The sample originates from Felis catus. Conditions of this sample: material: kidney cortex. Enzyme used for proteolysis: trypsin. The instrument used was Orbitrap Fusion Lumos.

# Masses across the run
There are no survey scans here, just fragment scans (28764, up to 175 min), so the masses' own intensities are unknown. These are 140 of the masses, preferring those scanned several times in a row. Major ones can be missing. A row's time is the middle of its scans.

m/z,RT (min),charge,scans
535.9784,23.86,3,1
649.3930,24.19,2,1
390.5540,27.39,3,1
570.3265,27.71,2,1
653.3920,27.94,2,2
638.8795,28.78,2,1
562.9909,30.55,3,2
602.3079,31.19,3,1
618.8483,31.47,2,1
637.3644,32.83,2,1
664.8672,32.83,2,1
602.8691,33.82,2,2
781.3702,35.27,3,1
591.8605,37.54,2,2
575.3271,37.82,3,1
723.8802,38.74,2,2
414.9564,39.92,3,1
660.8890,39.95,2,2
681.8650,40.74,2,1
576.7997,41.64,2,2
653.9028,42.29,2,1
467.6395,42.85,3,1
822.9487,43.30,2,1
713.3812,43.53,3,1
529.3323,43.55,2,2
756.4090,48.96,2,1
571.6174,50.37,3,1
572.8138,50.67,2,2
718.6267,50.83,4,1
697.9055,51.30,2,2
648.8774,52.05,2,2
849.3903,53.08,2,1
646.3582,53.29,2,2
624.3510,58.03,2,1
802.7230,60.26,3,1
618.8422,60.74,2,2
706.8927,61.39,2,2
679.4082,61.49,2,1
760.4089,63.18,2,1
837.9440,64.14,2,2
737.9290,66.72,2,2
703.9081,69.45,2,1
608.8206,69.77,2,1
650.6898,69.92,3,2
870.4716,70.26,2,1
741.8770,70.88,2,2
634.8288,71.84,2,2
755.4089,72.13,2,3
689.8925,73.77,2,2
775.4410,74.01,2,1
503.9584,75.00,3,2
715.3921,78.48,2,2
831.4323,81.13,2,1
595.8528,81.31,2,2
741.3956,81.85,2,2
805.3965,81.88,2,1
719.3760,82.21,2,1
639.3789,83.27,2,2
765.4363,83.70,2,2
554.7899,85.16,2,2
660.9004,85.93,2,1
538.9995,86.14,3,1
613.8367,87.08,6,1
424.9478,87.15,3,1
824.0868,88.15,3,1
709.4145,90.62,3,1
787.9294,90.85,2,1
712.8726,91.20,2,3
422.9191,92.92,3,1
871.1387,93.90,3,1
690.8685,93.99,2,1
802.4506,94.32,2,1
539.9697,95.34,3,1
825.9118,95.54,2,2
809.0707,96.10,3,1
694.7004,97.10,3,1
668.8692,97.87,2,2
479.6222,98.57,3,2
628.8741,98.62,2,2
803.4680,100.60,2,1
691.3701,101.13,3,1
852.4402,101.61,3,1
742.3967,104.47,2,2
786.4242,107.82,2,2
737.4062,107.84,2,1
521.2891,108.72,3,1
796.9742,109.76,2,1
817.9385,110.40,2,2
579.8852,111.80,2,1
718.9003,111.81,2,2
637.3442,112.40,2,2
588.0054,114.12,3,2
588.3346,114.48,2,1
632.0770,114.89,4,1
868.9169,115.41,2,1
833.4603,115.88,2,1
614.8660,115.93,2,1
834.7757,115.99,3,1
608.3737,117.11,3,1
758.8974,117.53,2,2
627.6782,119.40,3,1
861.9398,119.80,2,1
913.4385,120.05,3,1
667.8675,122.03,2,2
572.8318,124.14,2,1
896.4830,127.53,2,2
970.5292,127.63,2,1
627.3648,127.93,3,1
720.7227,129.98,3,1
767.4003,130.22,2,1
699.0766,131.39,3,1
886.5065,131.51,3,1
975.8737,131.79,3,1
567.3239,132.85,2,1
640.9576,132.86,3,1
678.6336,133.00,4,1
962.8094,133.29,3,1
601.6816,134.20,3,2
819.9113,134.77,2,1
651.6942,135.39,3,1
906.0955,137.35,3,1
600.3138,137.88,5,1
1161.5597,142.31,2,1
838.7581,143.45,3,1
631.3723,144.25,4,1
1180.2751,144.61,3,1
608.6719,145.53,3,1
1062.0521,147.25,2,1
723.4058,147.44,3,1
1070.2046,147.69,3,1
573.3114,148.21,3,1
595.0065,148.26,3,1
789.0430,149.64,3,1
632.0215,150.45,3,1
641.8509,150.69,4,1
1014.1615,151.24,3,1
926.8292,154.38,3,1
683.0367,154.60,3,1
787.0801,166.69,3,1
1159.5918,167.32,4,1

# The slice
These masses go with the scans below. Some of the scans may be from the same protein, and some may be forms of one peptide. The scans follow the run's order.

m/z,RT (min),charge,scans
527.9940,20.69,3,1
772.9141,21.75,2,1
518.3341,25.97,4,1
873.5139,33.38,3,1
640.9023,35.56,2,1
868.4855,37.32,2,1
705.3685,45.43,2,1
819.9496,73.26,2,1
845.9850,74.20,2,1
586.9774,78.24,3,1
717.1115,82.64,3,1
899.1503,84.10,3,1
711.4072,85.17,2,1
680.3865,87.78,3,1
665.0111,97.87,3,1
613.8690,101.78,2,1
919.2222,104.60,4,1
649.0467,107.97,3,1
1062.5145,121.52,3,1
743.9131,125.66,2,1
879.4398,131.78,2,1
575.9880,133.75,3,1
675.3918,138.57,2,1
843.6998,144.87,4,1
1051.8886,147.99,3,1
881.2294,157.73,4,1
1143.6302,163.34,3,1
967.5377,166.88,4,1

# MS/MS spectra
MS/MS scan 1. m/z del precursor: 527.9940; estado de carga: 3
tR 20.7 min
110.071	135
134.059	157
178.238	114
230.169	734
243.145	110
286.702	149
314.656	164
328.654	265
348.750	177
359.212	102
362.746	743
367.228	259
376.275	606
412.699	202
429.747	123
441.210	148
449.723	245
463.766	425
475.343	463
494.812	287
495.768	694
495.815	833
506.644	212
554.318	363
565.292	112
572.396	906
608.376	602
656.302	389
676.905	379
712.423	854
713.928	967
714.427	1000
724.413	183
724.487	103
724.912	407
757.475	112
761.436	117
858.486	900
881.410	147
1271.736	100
Fragment ions: 376.275 y1; 475.343 y2; 761.436 y6; 858.486 y7; 429.747 y7^2+; 608.376 y8^2+; 367.228 b1; 724.487 b2; 362.746 b2^2+; 554.318 b7^2+; 110.071 imm H; 230.169 cleaved tag
Shortlist:
- [TMT6plex]-HK[TMT6plex]PGGGDVK[TMT6plex]	99%
From: Microtubule-associated protein (MAP4, A0ABI8AQJ9)

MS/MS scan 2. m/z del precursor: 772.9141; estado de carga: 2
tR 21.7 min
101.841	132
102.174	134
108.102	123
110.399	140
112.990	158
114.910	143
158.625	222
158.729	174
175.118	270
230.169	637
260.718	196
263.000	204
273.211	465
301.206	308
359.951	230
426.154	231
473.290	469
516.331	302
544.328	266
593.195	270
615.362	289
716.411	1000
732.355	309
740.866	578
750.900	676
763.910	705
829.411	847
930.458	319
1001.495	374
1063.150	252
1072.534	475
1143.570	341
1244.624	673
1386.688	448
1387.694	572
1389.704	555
Fragment ions: 175.118 y1; 732.355 y8; 829.411 y9; 930.458 y10; 1001.495 y11; 1072.534 y12; 1143.570 y13; 1244.624 y14; 301.206 b1; 473.290 b3; 544.328 b4; 615.362 b5; 716.411 b6; 273.211 a1; 516.331 a4; 763.910 parent-18^2+; 230.169 cleaved tag
Shortlist:
- [TMT6plex]-ATAAATPASAGPSSR	99%
From: Microtubule-associated protein (MAP4, A0ABI8AQJ9)

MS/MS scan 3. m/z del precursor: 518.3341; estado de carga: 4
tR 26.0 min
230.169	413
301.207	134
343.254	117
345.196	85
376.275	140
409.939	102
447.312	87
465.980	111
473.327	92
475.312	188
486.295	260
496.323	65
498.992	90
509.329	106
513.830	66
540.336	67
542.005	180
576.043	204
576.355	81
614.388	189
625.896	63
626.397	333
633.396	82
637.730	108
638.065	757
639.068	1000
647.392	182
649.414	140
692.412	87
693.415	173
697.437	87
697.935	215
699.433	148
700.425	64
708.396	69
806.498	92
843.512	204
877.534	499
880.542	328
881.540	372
Fragment ions: 376.275 y1; 447.312 y2; 576.355 y3; 647.392 y4; 843.512 y6; 649.414 y8^2+; 576.043 y10^3+; 345.196 b1; 409.939 b5^3+; 475.312 b7^3+; 498.992 b8^3+; 542.005 b9^3+; 513.830 parent-18^4+; 230.169 cleaved tag
Shortlist:
- [TMT6plex]-DAK[TMT6plex]PK[TMT6plex]PVAEAK[TMT6plex]	98%
From: Microtubule-associated protein (MAP4, A0ABI8AQJ9)

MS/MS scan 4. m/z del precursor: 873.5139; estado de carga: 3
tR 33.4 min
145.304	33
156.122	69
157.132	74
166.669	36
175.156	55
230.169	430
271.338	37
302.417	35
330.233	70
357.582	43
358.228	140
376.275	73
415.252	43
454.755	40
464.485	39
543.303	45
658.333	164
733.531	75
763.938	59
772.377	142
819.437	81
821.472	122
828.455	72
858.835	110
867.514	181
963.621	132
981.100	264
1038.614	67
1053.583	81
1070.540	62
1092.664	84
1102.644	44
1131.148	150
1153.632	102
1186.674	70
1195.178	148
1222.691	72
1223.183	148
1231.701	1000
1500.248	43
Fragment ions: 376.275 y1; 733.531 y2; 963.621 y4; 1092.664 y5; 981.100 y11^2+; 1038.614 y12^2+; 1102.644 y13^2+; 1131.148 y14^2+; 358.228 b1; 415.252 b2; 543.303 b3; 658.333 b4; 772.377 b5; 1070.540 b8; 763.938 b10^2+; 828.455 b11^2+; 330.233 a1; 867.514 parent-18^3+; 230.169 cleaved tag
Shortlist:
- [TMT6plex]-QGQDNLANVK[TMT6plex]ETEK[TMT6plex]K[TMT6plex]	99%
From: Endoplasmic reticulum resident protein 29 (ERP29, A0ABI8AEB0)

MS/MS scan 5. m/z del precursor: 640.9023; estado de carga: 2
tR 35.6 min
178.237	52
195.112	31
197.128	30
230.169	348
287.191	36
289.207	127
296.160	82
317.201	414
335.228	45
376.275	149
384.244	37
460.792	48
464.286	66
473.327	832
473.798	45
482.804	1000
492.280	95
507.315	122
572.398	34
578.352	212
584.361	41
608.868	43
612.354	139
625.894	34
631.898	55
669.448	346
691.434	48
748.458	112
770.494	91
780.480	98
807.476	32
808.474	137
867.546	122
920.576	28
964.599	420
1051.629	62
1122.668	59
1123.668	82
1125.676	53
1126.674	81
Fragment ions: 376.275 y1; 473.327 y2; 572.398 y3; 669.448 y4; 335.228 y4^2+; 770.494 y5; 867.546 y6; 964.599 y7; 482.804 y7^2+; 317.201 b1; 612.354 b4; 808.474 b6; 473.798 y7-18^2+; 289.207 a1; 584.361 a4; 780.480 a6; 631.898 parent-18^2+; 195.112 internal-PP; 197.128 internal-PV; 296.160 internal-PPT; 492.280 internal-PPTPV; 230.169 cleaved tag
Shortlist:
- [TMT6plex]-SPPTPVPK[TMT6plex]	99%
From: Microtubule-associated protein (MAP4, A0ABI8AQJ9)

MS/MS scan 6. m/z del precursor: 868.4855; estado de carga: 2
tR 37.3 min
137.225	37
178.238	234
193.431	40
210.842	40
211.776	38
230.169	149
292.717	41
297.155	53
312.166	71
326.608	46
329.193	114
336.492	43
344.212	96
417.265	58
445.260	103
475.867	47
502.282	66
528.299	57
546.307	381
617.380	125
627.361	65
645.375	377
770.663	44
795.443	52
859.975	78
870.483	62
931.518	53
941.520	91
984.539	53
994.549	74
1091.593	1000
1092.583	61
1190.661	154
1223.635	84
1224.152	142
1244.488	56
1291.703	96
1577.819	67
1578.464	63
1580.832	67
Fragment ions: 329.193 y3; 627.361 y7; 795.443 y9; 994.549 y12; 1091.593 y13; 1190.661 y14; 1291.703 y15; 344.212 b1; 445.260 b2; 546.307 b3; 645.375 b4; 870.483 b7; 941.520 b8; 312.166 y3-17; 528.299 b3-18; 1092.583 b10-17; 417.265 a2; 617.380 a4; 859.975 parent-17^2+; 297.155 internal-PGAA; 230.169 cleaved tag
Shortlist:
- [TMT6plex]-NTTVPGAAPAAGVAPGR	99%
From: Microtubule-associated protein (MAP4, A0ABI8AQJ9)

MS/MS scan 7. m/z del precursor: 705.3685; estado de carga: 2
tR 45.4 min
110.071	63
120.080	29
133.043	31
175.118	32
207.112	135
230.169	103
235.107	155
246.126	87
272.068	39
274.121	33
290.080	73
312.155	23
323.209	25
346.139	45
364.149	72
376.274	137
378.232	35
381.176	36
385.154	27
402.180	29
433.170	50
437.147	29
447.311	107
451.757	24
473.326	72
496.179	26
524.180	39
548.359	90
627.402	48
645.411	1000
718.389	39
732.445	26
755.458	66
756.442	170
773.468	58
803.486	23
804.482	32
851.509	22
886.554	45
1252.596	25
Fragment ions: 376.274 y1; 447.311 y2; 548.359 y3; 645.411 y4; 773.468 y5; 886.554 y6; 235.107 b2; 364.149 b3; 524.180 b4; 627.402 y4-18; 755.458 y5-18; 756.442 y5-17; 378.232 y5-18^2+; 346.139 b3-18; 207.112 a2; 246.126 internal-C[Carbamidomethyl]L-28; 272.068 internal-EC[Carbamidomethyl]-18; 274.121 internal-C[Carbamidomethyl]L; 290.080 internal-EC[Carbamidomethyl]; 402.180 internal-C[Carbamidomethyl]LQ; 437.147 internal-FEC[Carbamidomethyl]; 120.080 imm F; 133.043 imm C(cam); 230.169 cleaved tag
Shortlist:
- SFEC[Carbamidomethyl]LQPTAK[TMT6plex]	99%
From: Acrosin (CFI, A0ABI7ZBP8)

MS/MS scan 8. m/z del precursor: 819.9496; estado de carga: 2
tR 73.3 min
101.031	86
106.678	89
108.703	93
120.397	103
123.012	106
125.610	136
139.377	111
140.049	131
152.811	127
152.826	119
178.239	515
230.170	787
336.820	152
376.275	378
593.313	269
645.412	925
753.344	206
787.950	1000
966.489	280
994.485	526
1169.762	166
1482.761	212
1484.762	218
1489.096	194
Relative to scan 7, the neutral mass is about 229.16 Da heavier. Shared peaks include scan 7's y1 and y4. Moved by the same mass: scan 7's b3 to 593.313, b4 to 753.344.
Fragment ions: 376.275 y1; 645.412 y4; 593.313 b3; 753.344 b4; 994.485 b6; 966.489 a6; 230.170 cleaved tag
Shortlist:
- [TMT6plex]-SFEC[Carbamidomethyl]LQPTAK[TMT6plex]	90%
From: Acrosin (CFI, A0ABI7ZBP8)

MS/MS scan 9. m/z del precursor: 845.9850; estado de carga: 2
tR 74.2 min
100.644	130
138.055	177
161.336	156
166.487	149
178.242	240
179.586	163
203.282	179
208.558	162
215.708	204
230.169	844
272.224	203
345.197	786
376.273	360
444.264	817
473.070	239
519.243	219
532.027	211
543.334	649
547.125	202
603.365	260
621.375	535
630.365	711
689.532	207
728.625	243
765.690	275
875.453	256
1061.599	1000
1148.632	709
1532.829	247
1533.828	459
Fragment ions: 376.273 y1; 621.375 y4; 1061.599 y8; 1148.632 y9; 345.197 b1; 444.264 b2; 543.334 b3; 630.365 b4; 603.365 y4-18; 230.169 cleaved tag
Shortlist:
- [TMT6plex]-DVVSPTEISSAK[TMT6plex]	99%
From: Microtubule-associated protein (MAP4, A0ABI8AQJ9)

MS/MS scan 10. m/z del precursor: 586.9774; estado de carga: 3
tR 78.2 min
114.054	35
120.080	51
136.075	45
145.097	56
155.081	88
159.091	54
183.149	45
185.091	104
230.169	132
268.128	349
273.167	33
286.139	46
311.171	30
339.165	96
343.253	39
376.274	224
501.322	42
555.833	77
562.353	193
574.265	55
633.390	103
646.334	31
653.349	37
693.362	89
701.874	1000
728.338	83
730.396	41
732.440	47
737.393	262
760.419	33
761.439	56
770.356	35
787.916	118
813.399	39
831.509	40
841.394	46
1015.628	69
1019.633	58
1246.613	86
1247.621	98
Fragment ions: 376.274 y1; 562.353 y2; 633.390 y3; 653.349 y8^2+; 701.874 y9^2+; 737.393 y10^2+; 787.916 y11^2+; 114.054 b1; 185.091 b2; 286.139 b3; 273.167 y2-17^2+; 693.362 y9-17^2+; 268.128 b3-18; 339.165 b4-18; 770.356 internal-PLRDC[Carbamidomethyl]Q; 159.091 imm W; 230.169 cleaved tag
Shortlist:
- [Acetyl]-AATAPLRDC[Carbamidomethyl]QAWK[TMT6plex]	99%
From: Tetratricopeptide repeat protein 38 (TTC38, A0ABI8A2M0)

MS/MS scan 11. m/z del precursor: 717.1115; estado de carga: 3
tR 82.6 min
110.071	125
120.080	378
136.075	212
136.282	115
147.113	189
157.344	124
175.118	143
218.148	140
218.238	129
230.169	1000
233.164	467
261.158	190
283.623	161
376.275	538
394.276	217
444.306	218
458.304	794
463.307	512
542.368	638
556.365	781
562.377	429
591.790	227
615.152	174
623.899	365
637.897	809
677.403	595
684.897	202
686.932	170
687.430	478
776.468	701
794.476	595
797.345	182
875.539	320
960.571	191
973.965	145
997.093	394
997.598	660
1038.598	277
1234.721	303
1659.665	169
Fragment ions: 376.275 y1; 463.307 y2; 562.377 y3; 677.403 y4; 776.468 y5; 875.539 y6; 1038.598 y7; 1234.721 y9; 394.276 b3^2+; 458.304 b4^2+; 556.365 b6^2+; 637.897 b7^2+; 687.430 b8^2+; 794.476 b10^2+; 136.075 imm Y; 230.169 cleaved tag
Shortlist:
- [TMT6plex]-TVK[TMT6plex]QPVYVVDVSK[TMT6plex]	99%
From: NADH dehydrogenase [ubiquinone] 1 alpha subcomplex subunit 9, mitochondrial (NDUFA9, A0ABI7ZGA4)

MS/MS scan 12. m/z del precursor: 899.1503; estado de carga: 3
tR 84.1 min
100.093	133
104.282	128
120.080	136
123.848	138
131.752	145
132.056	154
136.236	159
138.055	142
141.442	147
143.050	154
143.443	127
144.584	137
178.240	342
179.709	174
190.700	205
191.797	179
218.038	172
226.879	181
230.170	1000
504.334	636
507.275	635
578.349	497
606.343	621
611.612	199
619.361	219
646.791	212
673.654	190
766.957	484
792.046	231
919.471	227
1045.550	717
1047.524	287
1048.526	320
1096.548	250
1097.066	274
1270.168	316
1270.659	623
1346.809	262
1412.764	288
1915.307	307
Fragment ions: 504.334 y2; 619.361 y3; 1346.809 y7; 766.957 y9^2+; 1045.550 y14^2+; 507.275 b2; 606.343 b3; 919.471 b6; 1048.526 b7; 1096.548 b15^2+; 578.349 a3; 230.170 cleaved tag
Shortlist:
- [TMT6plex]-YNVPTDEDSVLEK[TMT6plex]QDQK[TMT6plex]	99%
From: Microtubule-associated protein (MAP4, A0ABI8AQJ9)

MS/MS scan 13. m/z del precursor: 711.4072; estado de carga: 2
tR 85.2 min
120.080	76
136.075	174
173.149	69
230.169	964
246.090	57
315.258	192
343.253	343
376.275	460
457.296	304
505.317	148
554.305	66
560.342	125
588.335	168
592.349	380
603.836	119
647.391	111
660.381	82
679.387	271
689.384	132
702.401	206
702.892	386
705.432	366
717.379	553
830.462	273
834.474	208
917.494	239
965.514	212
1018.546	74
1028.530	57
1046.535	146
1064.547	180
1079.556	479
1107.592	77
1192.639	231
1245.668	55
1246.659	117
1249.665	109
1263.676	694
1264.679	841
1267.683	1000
Fragment ions: 376.275 y1; 505.317 y2; 592.349 y3; 705.432 y4; 834.474 y5; 965.514 y6; 1079.556 y7; 343.253 b1; 457.296 b2; 588.335 b3; 717.379 b4; 830.462 b5; 917.494 b6; 1046.535 b7; 1028.530 b7-18; 315.258 a1; 560.342 a3; 689.384 a4; 1018.546 a7; 702.401 parent-18^2+; 702.892 parent-17^2+; 246.090 internal-NM; 230.169 cleaved tag
Shortlist:
- [TMT6plex]-LNMELSEK[TMT6plex]	99%
From: Endoplasmic reticulum resident protein 29 (ERP29, A0ABI8AEB0)

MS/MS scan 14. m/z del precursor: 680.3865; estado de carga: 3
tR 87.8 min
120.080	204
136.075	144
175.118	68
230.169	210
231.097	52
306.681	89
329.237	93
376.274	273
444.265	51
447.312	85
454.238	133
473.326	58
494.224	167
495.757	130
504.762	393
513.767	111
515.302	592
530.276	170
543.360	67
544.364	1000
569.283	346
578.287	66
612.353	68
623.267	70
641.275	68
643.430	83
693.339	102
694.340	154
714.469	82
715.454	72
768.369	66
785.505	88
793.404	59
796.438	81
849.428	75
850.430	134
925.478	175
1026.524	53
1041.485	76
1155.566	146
Fragment ions: 376.274 y1; 447.312 y2; 544.364 y3; 643.430 y4; 714.469 y5; 785.505 y6; 444.265 b2; 515.302 b3; 612.353 b4; 796.438 b6; 925.478 b7; 1026.524 b8; 1155.566 b9; 231.097 internal-ET; 641.275 internal-PPSETE; 230.169 cleaved tag
Shortlist:
- [TMT6plex]-DVAPPSETEVAAVPAK[TMT6plex]	99%
From: Microtubule-associated protein (MAP4, A0ABI8AQJ9)

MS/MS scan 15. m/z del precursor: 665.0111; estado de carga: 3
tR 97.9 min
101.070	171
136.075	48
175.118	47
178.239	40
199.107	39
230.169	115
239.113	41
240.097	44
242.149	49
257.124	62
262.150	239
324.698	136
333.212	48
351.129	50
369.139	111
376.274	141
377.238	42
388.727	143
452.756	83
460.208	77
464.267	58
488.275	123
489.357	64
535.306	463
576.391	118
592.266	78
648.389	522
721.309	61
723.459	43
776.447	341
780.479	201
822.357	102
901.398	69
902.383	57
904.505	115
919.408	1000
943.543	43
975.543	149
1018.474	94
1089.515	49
Fragment ions: 175.118 y1; 262.150 y2; 592.266 y5; 721.309 y6; 822.357 y7; 919.408 y8; 460.208 y8^2+; 1018.474 y9; 1089.515 y10; 377.238 b1; 464.267 b2; 535.306 b3; 648.389 b4; 776.447 b5; 904.505 b6; 975.543 b7; 901.398 y8-18; 902.383 y8-17; 199.107 internal-PT; 242.149 internal-LQ; 257.124 internal-QQ; 101.070 imm Q; 230.169 cleaved tag
Shortlist:
- [TMT6plex]-FSALQQAVPTENTDSR	99%
From: Eukaryotic translation initiation factor 4 gamma 1 (EIF4G1, A0ABI7YJP0)

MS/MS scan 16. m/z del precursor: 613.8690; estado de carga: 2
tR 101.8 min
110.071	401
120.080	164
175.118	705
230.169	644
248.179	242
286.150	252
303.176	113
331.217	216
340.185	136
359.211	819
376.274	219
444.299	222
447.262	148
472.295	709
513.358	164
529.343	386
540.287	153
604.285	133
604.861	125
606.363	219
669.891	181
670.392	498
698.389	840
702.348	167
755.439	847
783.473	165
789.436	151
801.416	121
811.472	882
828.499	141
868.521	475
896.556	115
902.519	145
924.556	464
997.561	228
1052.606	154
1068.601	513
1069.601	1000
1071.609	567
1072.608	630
Fragment ions: 175.118 y1; 303.176 y2; 529.343 y4; 755.439 y6; 868.521 y7; 359.211 b1; 472.295 b2; 698.389 b4; 811.472 b5; 924.556 b6; 1052.606 b7; 286.150 y2-17; 331.217 a1; 444.299 a2; 670.392 a4; 783.473 a5; 896.556 a6; 604.861 parent-18^2+; 340.185 internal-LPE; 230.169 cleaved tag
Shortlist:
- [TMT6plex]-ELPELLQR	99%
From: BRO1 domain-containing protein (PDCD6IP, A0ABI7WEA7)

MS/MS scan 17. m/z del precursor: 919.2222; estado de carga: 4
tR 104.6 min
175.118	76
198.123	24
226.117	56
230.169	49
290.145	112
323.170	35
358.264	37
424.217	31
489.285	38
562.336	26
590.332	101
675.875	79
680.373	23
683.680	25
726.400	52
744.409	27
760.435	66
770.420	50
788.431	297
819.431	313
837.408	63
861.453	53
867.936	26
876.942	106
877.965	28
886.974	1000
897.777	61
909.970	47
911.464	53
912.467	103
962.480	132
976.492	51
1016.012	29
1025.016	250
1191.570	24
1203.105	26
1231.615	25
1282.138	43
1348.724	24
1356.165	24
Fragment ions: 175.118 y1; 290.145 y2; 675.875 y12^2+; 726.400 y13^2+; 819.431 y15^2+; 876.942 y16^2+; 912.467 y17^2+; 976.492 y18^2+; 1025.016 y19^2+; 683.680 y19^3+; 1203.105 y23^2+; 1231.615 y24^2+; 1282.138 y25^2+; 897.777 y26^3+; 962.480 y28^3+; 489.285 b3; 590.332 b4; 788.431 b6; 867.936 y16-18^2+; 1016.012 y19-18^2+; 770.420 b6-18; 562.336 a4; 760.435 a6; 198.123 internal-PQ-28; 226.117 internal-PQ; 323.170 internal-PPQ; 424.217 internal-TPPQ; 230.169 cleaved tag
Shortlist:
- [TMT6plex]-TASTPTPPQTGGGLEPQAN[Deamidated]GETPQVAVVVRPDDR picked at isotope +1	90%
From: Eukaryotic translation initiation factor 4 gamma 1 (EIF4G1, A0ABI7YJP0)

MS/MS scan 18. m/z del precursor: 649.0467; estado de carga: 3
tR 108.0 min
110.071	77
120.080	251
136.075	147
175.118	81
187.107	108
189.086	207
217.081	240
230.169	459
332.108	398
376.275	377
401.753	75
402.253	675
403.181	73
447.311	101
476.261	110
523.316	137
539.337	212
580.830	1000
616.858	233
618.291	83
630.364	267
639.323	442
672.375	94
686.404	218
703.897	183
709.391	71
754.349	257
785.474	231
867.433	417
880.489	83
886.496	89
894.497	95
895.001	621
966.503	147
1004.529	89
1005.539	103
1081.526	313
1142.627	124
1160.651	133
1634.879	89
Fragment ions: 376.275 y1; 539.337 y2; 686.404 y3; 785.474 y4; 1142.627 y7; 402.253 b3^2+; 523.316 b5^2+; 1160.651 b6; 580.830 b6^2+; 630.364 b7^2+; 703.897 b8^2+; 120.080 imm F; 136.075 imm Y; 230.169 cleaved tag
Shortlist:
- [TMT6plex]-TK[TMT6plex]DIEDVFYK[TMT6plex]	99%
From: RRM domain-containing protein (SRSF1, A0ABI7ZQ09)

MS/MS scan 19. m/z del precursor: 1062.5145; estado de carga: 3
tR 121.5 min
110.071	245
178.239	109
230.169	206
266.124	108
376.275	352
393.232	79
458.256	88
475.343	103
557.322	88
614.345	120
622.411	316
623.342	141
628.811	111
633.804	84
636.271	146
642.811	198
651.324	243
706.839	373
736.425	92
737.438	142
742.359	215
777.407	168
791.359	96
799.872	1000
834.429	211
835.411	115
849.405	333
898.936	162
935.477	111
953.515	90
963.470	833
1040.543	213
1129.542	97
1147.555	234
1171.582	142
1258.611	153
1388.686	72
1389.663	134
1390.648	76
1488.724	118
Fragment ions: 376.275 y1; 475.343 y2; 622.411 y3; 737.438 y4; 953.515 y6; 1040.543 y7; 1171.582 y8; 1258.611 y9; 1389.663 y10; 1488.724 y11; 458.256 b3; 557.322 b4; 614.345 b5; 777.407 b6; 834.429 b7; 963.470 b8; 1147.555 b10; 642.811 b11^2+; 706.839 b12^2+; 742.359 b13^2+; 799.872 b14^2+; 849.405 b15^2+; 898.936 b16^2+; 1129.542 b10-18; 633.804 b11-18^2+; 791.359 b14-17^2+; 935.477 a8; 266.124 internal-HQ; 636.271 internal-PSHQAD; 110.071 imm H; 230.169 cleaved tag
Shortlist:
- [TMT6plex]-GGNVGYGEPSHQADVVMSMSTDDFVK[TMT6plex]	99%
From: Hydroxysteroid dehydrogenase-like protein 2 (HSDL2, A0ABI7WY11)

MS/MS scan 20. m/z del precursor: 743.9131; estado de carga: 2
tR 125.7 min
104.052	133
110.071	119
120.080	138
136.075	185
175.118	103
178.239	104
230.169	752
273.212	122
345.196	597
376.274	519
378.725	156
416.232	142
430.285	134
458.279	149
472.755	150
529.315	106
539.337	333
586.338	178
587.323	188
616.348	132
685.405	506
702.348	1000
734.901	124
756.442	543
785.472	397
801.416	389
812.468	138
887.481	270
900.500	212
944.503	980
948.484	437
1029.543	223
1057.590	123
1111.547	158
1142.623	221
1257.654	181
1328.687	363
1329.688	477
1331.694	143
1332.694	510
Compared with scan 18, the neutral mass is about 458.31 Da lighter. Recurring here: that scan's y1, y2, y4 and y7. Shifted by that mass: scan 18's b6 to 702.348 (b4 here).
Fragment ions: 376.274 y1; 539.337 y2; 785.472 y4; 900.500 y5; 1029.543 y6; 1142.623 y7; 345.196 b1; 458.279 b2; 587.323 b3; 702.348 b4; 801.416 b5; 948.484 b6; 1111.547 b7; 430.285 a2; 734.901 parent-18^2+; 120.080 imm F; 136.075 imm Y; 230.169 cleaved tag
Shortlist:
- [TMT6plex]-DIEDVFYK[TMT6plex]	99%
From: RRM domain-containing protein (SRSF1, A0ABI7ZQ09)

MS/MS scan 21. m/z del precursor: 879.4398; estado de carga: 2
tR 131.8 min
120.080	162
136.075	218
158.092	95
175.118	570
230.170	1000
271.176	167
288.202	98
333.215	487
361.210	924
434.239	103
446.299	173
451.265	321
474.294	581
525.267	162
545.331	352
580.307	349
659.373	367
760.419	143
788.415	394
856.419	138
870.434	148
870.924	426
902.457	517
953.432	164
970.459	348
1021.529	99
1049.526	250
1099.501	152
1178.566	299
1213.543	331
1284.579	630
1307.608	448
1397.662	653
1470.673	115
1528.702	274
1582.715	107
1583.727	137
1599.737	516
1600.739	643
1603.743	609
Fragment ions: 175.118 y1; 288.202 y2; 451.265 y3; 580.307 y4; 856.419 y6; 970.459 y7; 1099.501 y8; 1213.543 y9; 1284.579 y10; 1397.662 y11; 361.210 b1; 474.294 b2; 545.331 b3; 659.373 b4; 788.415 b5; 902.457 b6; 1049.526 b7; 1178.566 b8; 1307.608 b9; 1470.673 b10; 158.092 y1-17; 271.176 y2-17; 434.239 y3-17; 953.432 y7-17; 333.215 a1; 446.299 a2; 760.419 a5; 1021.529 a7; 870.434 parent-18^2+; 870.924 parent-17^2+; 120.080 imm F; 136.075 imm Y; 230.170 cleaved tag
Shortlist:
- [TMT6plex]-MLANENFEEYLR	99%
From: Cytosolic fatty-acid binding proteins domain-containing protein (RBP1, A0ABI7XRT8)

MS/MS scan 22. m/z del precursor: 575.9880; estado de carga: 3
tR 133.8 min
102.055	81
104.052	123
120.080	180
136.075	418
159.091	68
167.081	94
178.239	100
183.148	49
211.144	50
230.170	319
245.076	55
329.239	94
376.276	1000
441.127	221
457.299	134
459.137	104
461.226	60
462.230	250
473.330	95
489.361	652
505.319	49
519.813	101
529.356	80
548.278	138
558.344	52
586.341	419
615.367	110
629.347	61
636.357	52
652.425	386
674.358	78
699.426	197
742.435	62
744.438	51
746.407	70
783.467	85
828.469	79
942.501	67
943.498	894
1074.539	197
Fragment ions: 376.276 y1; 489.361 y2; 652.425 y3; 783.467 y4; 329.239 b1; 457.299 b2; 586.341 b3; 699.426 b4; 828.469 b5; 943.498 b6; 1074.539 b7; 558.344 a3; 245.076 internal-ED; 102.055 imm E; 104.052 imm M; 136.075 imm Y; 230.170 cleaved tag
Shortlist:
- [TMT6plex]-VQELEDMYLK[TMT6plex]	99%
From: PH domain-containing protein (SWAP70, A0ABI7Y772)

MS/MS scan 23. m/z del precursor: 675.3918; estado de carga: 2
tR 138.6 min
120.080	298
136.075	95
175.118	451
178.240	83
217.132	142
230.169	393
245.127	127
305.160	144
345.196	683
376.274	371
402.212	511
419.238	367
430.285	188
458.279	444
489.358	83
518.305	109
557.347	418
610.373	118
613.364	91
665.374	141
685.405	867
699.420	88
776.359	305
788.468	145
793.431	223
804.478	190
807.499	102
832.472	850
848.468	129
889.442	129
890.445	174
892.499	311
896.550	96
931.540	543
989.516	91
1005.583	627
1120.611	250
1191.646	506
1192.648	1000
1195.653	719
Fragment ions: 175.118 y1; 419.238 y3; 518.305 y4; 665.374 y5; 793.431 y6; 892.499 y7; 1005.583 y8; 345.196 b1; 458.279 b2; 557.347 b3; 685.405 b4; 832.472 b5; 931.540 b6; 305.160 y2-17; 402.212 y3-17; 430.285 a2; 804.478 a5; 217.132 internal-PF-28; 245.127 internal-PF; 120.080 imm F; 230.169 cleaved tag
Shortlist:
- [TMT6plex]-DIVQFVPFR	99%
From: C2 domain-containing protein (CPNE3, A0ABI7XRD3)

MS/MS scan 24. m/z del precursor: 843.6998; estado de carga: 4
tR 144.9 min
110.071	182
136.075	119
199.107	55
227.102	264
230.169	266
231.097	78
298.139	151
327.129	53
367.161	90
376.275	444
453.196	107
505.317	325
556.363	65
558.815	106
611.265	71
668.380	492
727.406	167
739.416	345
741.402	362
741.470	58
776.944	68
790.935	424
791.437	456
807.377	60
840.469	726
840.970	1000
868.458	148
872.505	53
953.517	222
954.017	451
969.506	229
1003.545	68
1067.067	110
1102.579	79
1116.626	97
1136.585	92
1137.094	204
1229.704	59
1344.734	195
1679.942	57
Fragment ions: 376.275 y1; 505.317 y2; 668.380 y3; 739.416 y4; 868.458 y5; 969.506 y6; 556.363 b4; 872.505 b8; 1003.545 b9; 1116.626 b10; 1229.704 b11; 1344.734 b12; 741.402 b13^2+; 790.935 b14^2+; 1679.942 b15; 840.469 b15^2+; 953.517 b17^2+; 1136.585 b21-18^2+; 199.107 internal-PE-28; 227.102 internal-PE; 231.097 internal-TE; 298.139 internal-PEA; 453.196 internal-PEPE; 611.265 internal-PEPEAS; 110.071 imm H; 136.075 imm Y; 230.169 cleaved tag; 791.437 b14^2+ iso1; 840.970 b15^2+ iso1; 954.017 b17^2+ iso1; 1137.094 b21-18^2+ iso1
Shortlist:
- [TMT6plex]-AALAGGTTMIIDHVVPEPEASLTEAYEK[TMT6plex]	99%
From: Amidohydrolase-related domain-containing protein (DPYSL3, A0ABI7Z0G8)

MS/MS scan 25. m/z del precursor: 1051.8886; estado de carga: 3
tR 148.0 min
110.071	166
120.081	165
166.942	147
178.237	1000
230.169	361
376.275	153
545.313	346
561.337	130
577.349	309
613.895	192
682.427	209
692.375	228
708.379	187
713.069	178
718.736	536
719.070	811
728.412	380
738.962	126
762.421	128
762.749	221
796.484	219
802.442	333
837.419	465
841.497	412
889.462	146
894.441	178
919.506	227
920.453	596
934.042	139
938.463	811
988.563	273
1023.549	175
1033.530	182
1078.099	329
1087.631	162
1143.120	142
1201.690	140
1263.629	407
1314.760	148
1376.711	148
Fragment ions: 561.337 y5; 802.442 y8; 1263.629 y12; 1376.711 y13; 920.453 y18^2+; 728.412 b6; 841.497 b7; 988.563 b8; 1087.631 b9; 1201.690 b11; 1314.760 b12; 110.071 imm H; 120.081 imm F; 230.169 cleaved tag
Shortlist:
- [TMT6plex]-AAGGIELFVGGIGPDGHIAFNEPGSSLVSR	90%
From: Glucosamine-6-phosphate isomerase (GNPDA1, A0ABI8AI95)

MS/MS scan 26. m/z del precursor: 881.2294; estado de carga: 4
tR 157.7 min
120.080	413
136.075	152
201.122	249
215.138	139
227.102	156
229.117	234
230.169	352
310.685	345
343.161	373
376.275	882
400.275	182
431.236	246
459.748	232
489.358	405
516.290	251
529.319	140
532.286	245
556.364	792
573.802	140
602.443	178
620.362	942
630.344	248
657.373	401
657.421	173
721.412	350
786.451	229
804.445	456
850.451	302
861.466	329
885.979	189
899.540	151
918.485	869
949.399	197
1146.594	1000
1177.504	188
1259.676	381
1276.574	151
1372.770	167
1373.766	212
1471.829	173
Fragment ions: 376.275 y1; 620.362 y3; 310.685 y3^2+; 721.412 y4; 850.451 y5; 400.275 b2; 529.319 b3; 657.373 b4; 804.445 b5; 861.466 b6; 918.485 b7; 1146.594 b9; 1259.676 b10; 1372.770 b11; 1471.829 b12; 556.364 y3-64; 786.451 y5-64; 899.540 y6-64; 201.122 internal-IS; 215.138 internal-LT; 229.117 internal-VE; 343.161 internal-GGID; 120.080 imm F; 230.169 cleaved tag; 1373.766 b11 iso1
Shortlist:
- [TMT6plex]-AVEQFGGIDILVNNASAISLTNTLETPM[Oxidation]K[TMT6plex] picked at isotope +1	95%
From: Hydroxysteroid dehydrogenase-like protein 2 (HSDL2, A0ABI7WY11)

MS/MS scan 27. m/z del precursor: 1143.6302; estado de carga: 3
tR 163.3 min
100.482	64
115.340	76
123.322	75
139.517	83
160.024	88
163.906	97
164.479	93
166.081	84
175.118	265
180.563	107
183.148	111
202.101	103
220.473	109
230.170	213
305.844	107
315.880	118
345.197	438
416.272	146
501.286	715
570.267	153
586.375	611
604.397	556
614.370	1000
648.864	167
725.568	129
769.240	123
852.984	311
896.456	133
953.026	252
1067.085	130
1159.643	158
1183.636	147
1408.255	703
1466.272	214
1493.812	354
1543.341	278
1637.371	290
Fragment ions: 175.118 y1; 604.397 y10^2+; 852.984 y15^2+; 953.026 y17^2+; 1067.085 y19^2+; 1408.255 y25^2+; 345.197 b1; 501.286 b3; 614.370 b4; 1183.636 b9; 1466.272 b25^2+; 416.272 a2; 586.375 a4; 570.267 internal-PLC[Carbamidomethyl]QA; 230.170 cleaved tag
Shortlist:
- [TMT6plex]-DVGLPLC[Carbamidomethyl]QALVEAENGNPDRVVELLLPIR	90%
From: Tetratricopeptide repeat protein 38 (TTC38, A0ABI8A2M0)

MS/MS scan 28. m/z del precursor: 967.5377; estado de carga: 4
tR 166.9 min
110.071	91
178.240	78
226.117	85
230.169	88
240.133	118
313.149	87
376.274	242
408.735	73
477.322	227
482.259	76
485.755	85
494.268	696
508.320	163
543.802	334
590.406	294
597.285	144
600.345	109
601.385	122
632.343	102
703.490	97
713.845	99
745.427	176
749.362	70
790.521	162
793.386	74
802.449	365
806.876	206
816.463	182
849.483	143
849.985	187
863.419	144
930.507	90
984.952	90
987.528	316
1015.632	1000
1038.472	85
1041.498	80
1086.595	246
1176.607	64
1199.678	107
Fragment ions: 376.274 y1; 477.322 y2; 590.406 y3; 703.490 y4; 790.521 y5; 1015.632 y7; 508.320 y7^2+; 632.343 b4; 745.427 b5; 816.463 b6; 930.507 b7; 987.528 b8; 1086.595 b9; 1199.678 b10; 226.117 internal-PQ; 240.133 internal-PAA; 313.149 internal-PQS; 482.259 internal-PAAIE; 597.285 internal-PAAIED; 230.169 cleaved tag
Shortlist:
- [TMT6plex]-EATTLANGVLASLNLPAAIEDVSGDTVPQSILTK[TMT6plex]	90%
From: BRO1 domain-containing protein (PDCD6IP, A0ABI7WEA7)

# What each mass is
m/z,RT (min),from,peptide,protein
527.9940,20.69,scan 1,[TMT6plex]-HK[TMT6plex]PGGGDVK[TMT6plex],MAP4
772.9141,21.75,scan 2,[TMT6plex]-ATAAATPASAGPSSR,MAP4
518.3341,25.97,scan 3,[TMT6plex]-DAK[TMT6plex]PK[TMT6plex]PVAEAK[TMT6plex],MAP4
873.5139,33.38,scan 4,[TMT6plex]-QGQDNLANVK[TMT6plex]ETEK[TMT6plex]K[TMT6plex],ERP29
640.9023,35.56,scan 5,[TMT6plex]-SPPTPVPK[TMT6plex],MAP4
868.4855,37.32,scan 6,[TMT6plex]-NTTVPGAAPAAGVAPGR,MAP4
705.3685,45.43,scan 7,SFEC[Carbamidomethyl]LQPTAK[TMT6plex],CFI
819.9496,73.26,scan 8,[TMT6plex]-SFEC[Carbamidomethyl]LQPTAK[TMT6plex],CFI
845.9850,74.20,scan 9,[TMT6plex]-DVVSPTEISSAK[TMT6plex],MAP4
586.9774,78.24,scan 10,[Acetyl]-AATAPLRDC[Carbamidomethyl]QAWK[TMT6plex],TTC38
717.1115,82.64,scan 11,[TMT6plex]-TVK[TMT6plex]QPVYVVDVSK[TMT6plex],NDUFA9
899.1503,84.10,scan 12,[TMT6plex]-YNVPTDEDSVLEK[TMT6plex]QDQK[TMT6plex],MAP4
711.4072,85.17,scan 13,[TMT6plex]-LNMELSEK[TMT6plex],ERP29
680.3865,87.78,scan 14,[TMT6plex]-DVAPPSETEVAAVPAK[TMT6plex],MAP4
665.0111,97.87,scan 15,[TMT6plex]-FSALQQAVPTENTDSR,EIF4G1
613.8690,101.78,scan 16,[TMT6plex]-ELPELLQR,PDCD6IP
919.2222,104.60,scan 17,[TMT6plex]-TASTPTPPQTGGGLEPQAN[Deamidated]GETPQVAVVVRPDDR picked at isotope +1,EIF4G1
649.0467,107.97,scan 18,[TMT6plex]-TK[TMT6plex]DIEDVFYK[TMT6plex],SRSF1
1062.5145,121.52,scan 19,[TMT6plex]-GGNVGYGEPSHQADVVMSMSTDDFVK[TMT6plex],HSDL2
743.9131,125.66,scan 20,[TMT6plex]-DIEDVFYK[TMT6plex],SRSF1
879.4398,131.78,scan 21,[TMT6plex]-MLANENFEEYLR,RBP1
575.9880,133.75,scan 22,[TMT6plex]-VQELEDMYLK[TMT6plex],SWAP70
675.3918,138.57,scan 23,[TMT6plex]-DIVQFVPFR,CPNE3
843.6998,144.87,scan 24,[TMT6plex]-AALAGGTTMIIDHVVPEPEASLTEAYEK[TMT6plex],DPYSL3
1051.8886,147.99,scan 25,[TMT6plex]-AAGGIELFVGGIGPDGHIAFNEPGSSLVSR,GNPDA1
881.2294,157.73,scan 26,[TMT6plex]-AVEQFGGIDILVNNASAISLTNTLETPM[Oxidation]K[TMT6plex] picked at isotope +1,HSDL2
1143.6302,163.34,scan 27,[TMT6plex]-DVGLPLC[Carbamidomethyl]QALVEAENGNPDRVVELLLPIR,TTC38
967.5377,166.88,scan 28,[TMT6plex]-EATTLANGVLASLNLPAAIEDVSGDTVPQSILTK[TMT6plex],PDCD6IP

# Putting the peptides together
- Scans 1, 2, 3, 5, 6, 9, 12 and 14: 8 peptides of Microtubule-associated protein (MAP4, A0ABI8AQJ9). These scans cover residues 400-411, 558-573, 618-634, 1877-1887, 1917-1939, 1979-1995 and 2154-2162 of its 2258 residues.
- Scans 4 and 13: 2 peptides of Endoplasmic reticulum resident protein 29 (ERP29, A0ABI8AEB0). These scans cover residues 100-107 and 183-197 of its 261 residues.
- Scans 10 and 27: 2 peptides of Tetratricopeptide repeat protein 38 (TTC38, A0ABI8A2M0). These scans cover residues 2-14 and 334-362 of its 429 residues.
- Scans 15 and 17: 2 peptides of Eukaryotic translation initiation factor 4 gamma 1 (EIF4G1, A0ABI7YJP0). These scans cover residues 209-242 and 1133-1148 of its 1610 residues.
- Scans 16 and 28: 2 peptides of BRO1 domain-containing protein (PDCD6IP, A0ABI7WEA7). These scans cover residues 387-420 and 439-446 of its 890 residues.
- Scans 18 and 20: 2 peptides of RRM domain-containing protein (SRSF1, A0ABI7ZQ09). These scans cover residues 29-38 of its 201 residues.
- Scans 19 and 26: 2 peptides of Hydroxysteroid dehydrogenase-like protein 2 (HSDL2, A0ABI7WY11). These scans cover residues 88-116 and 353-378 of its 418 residues.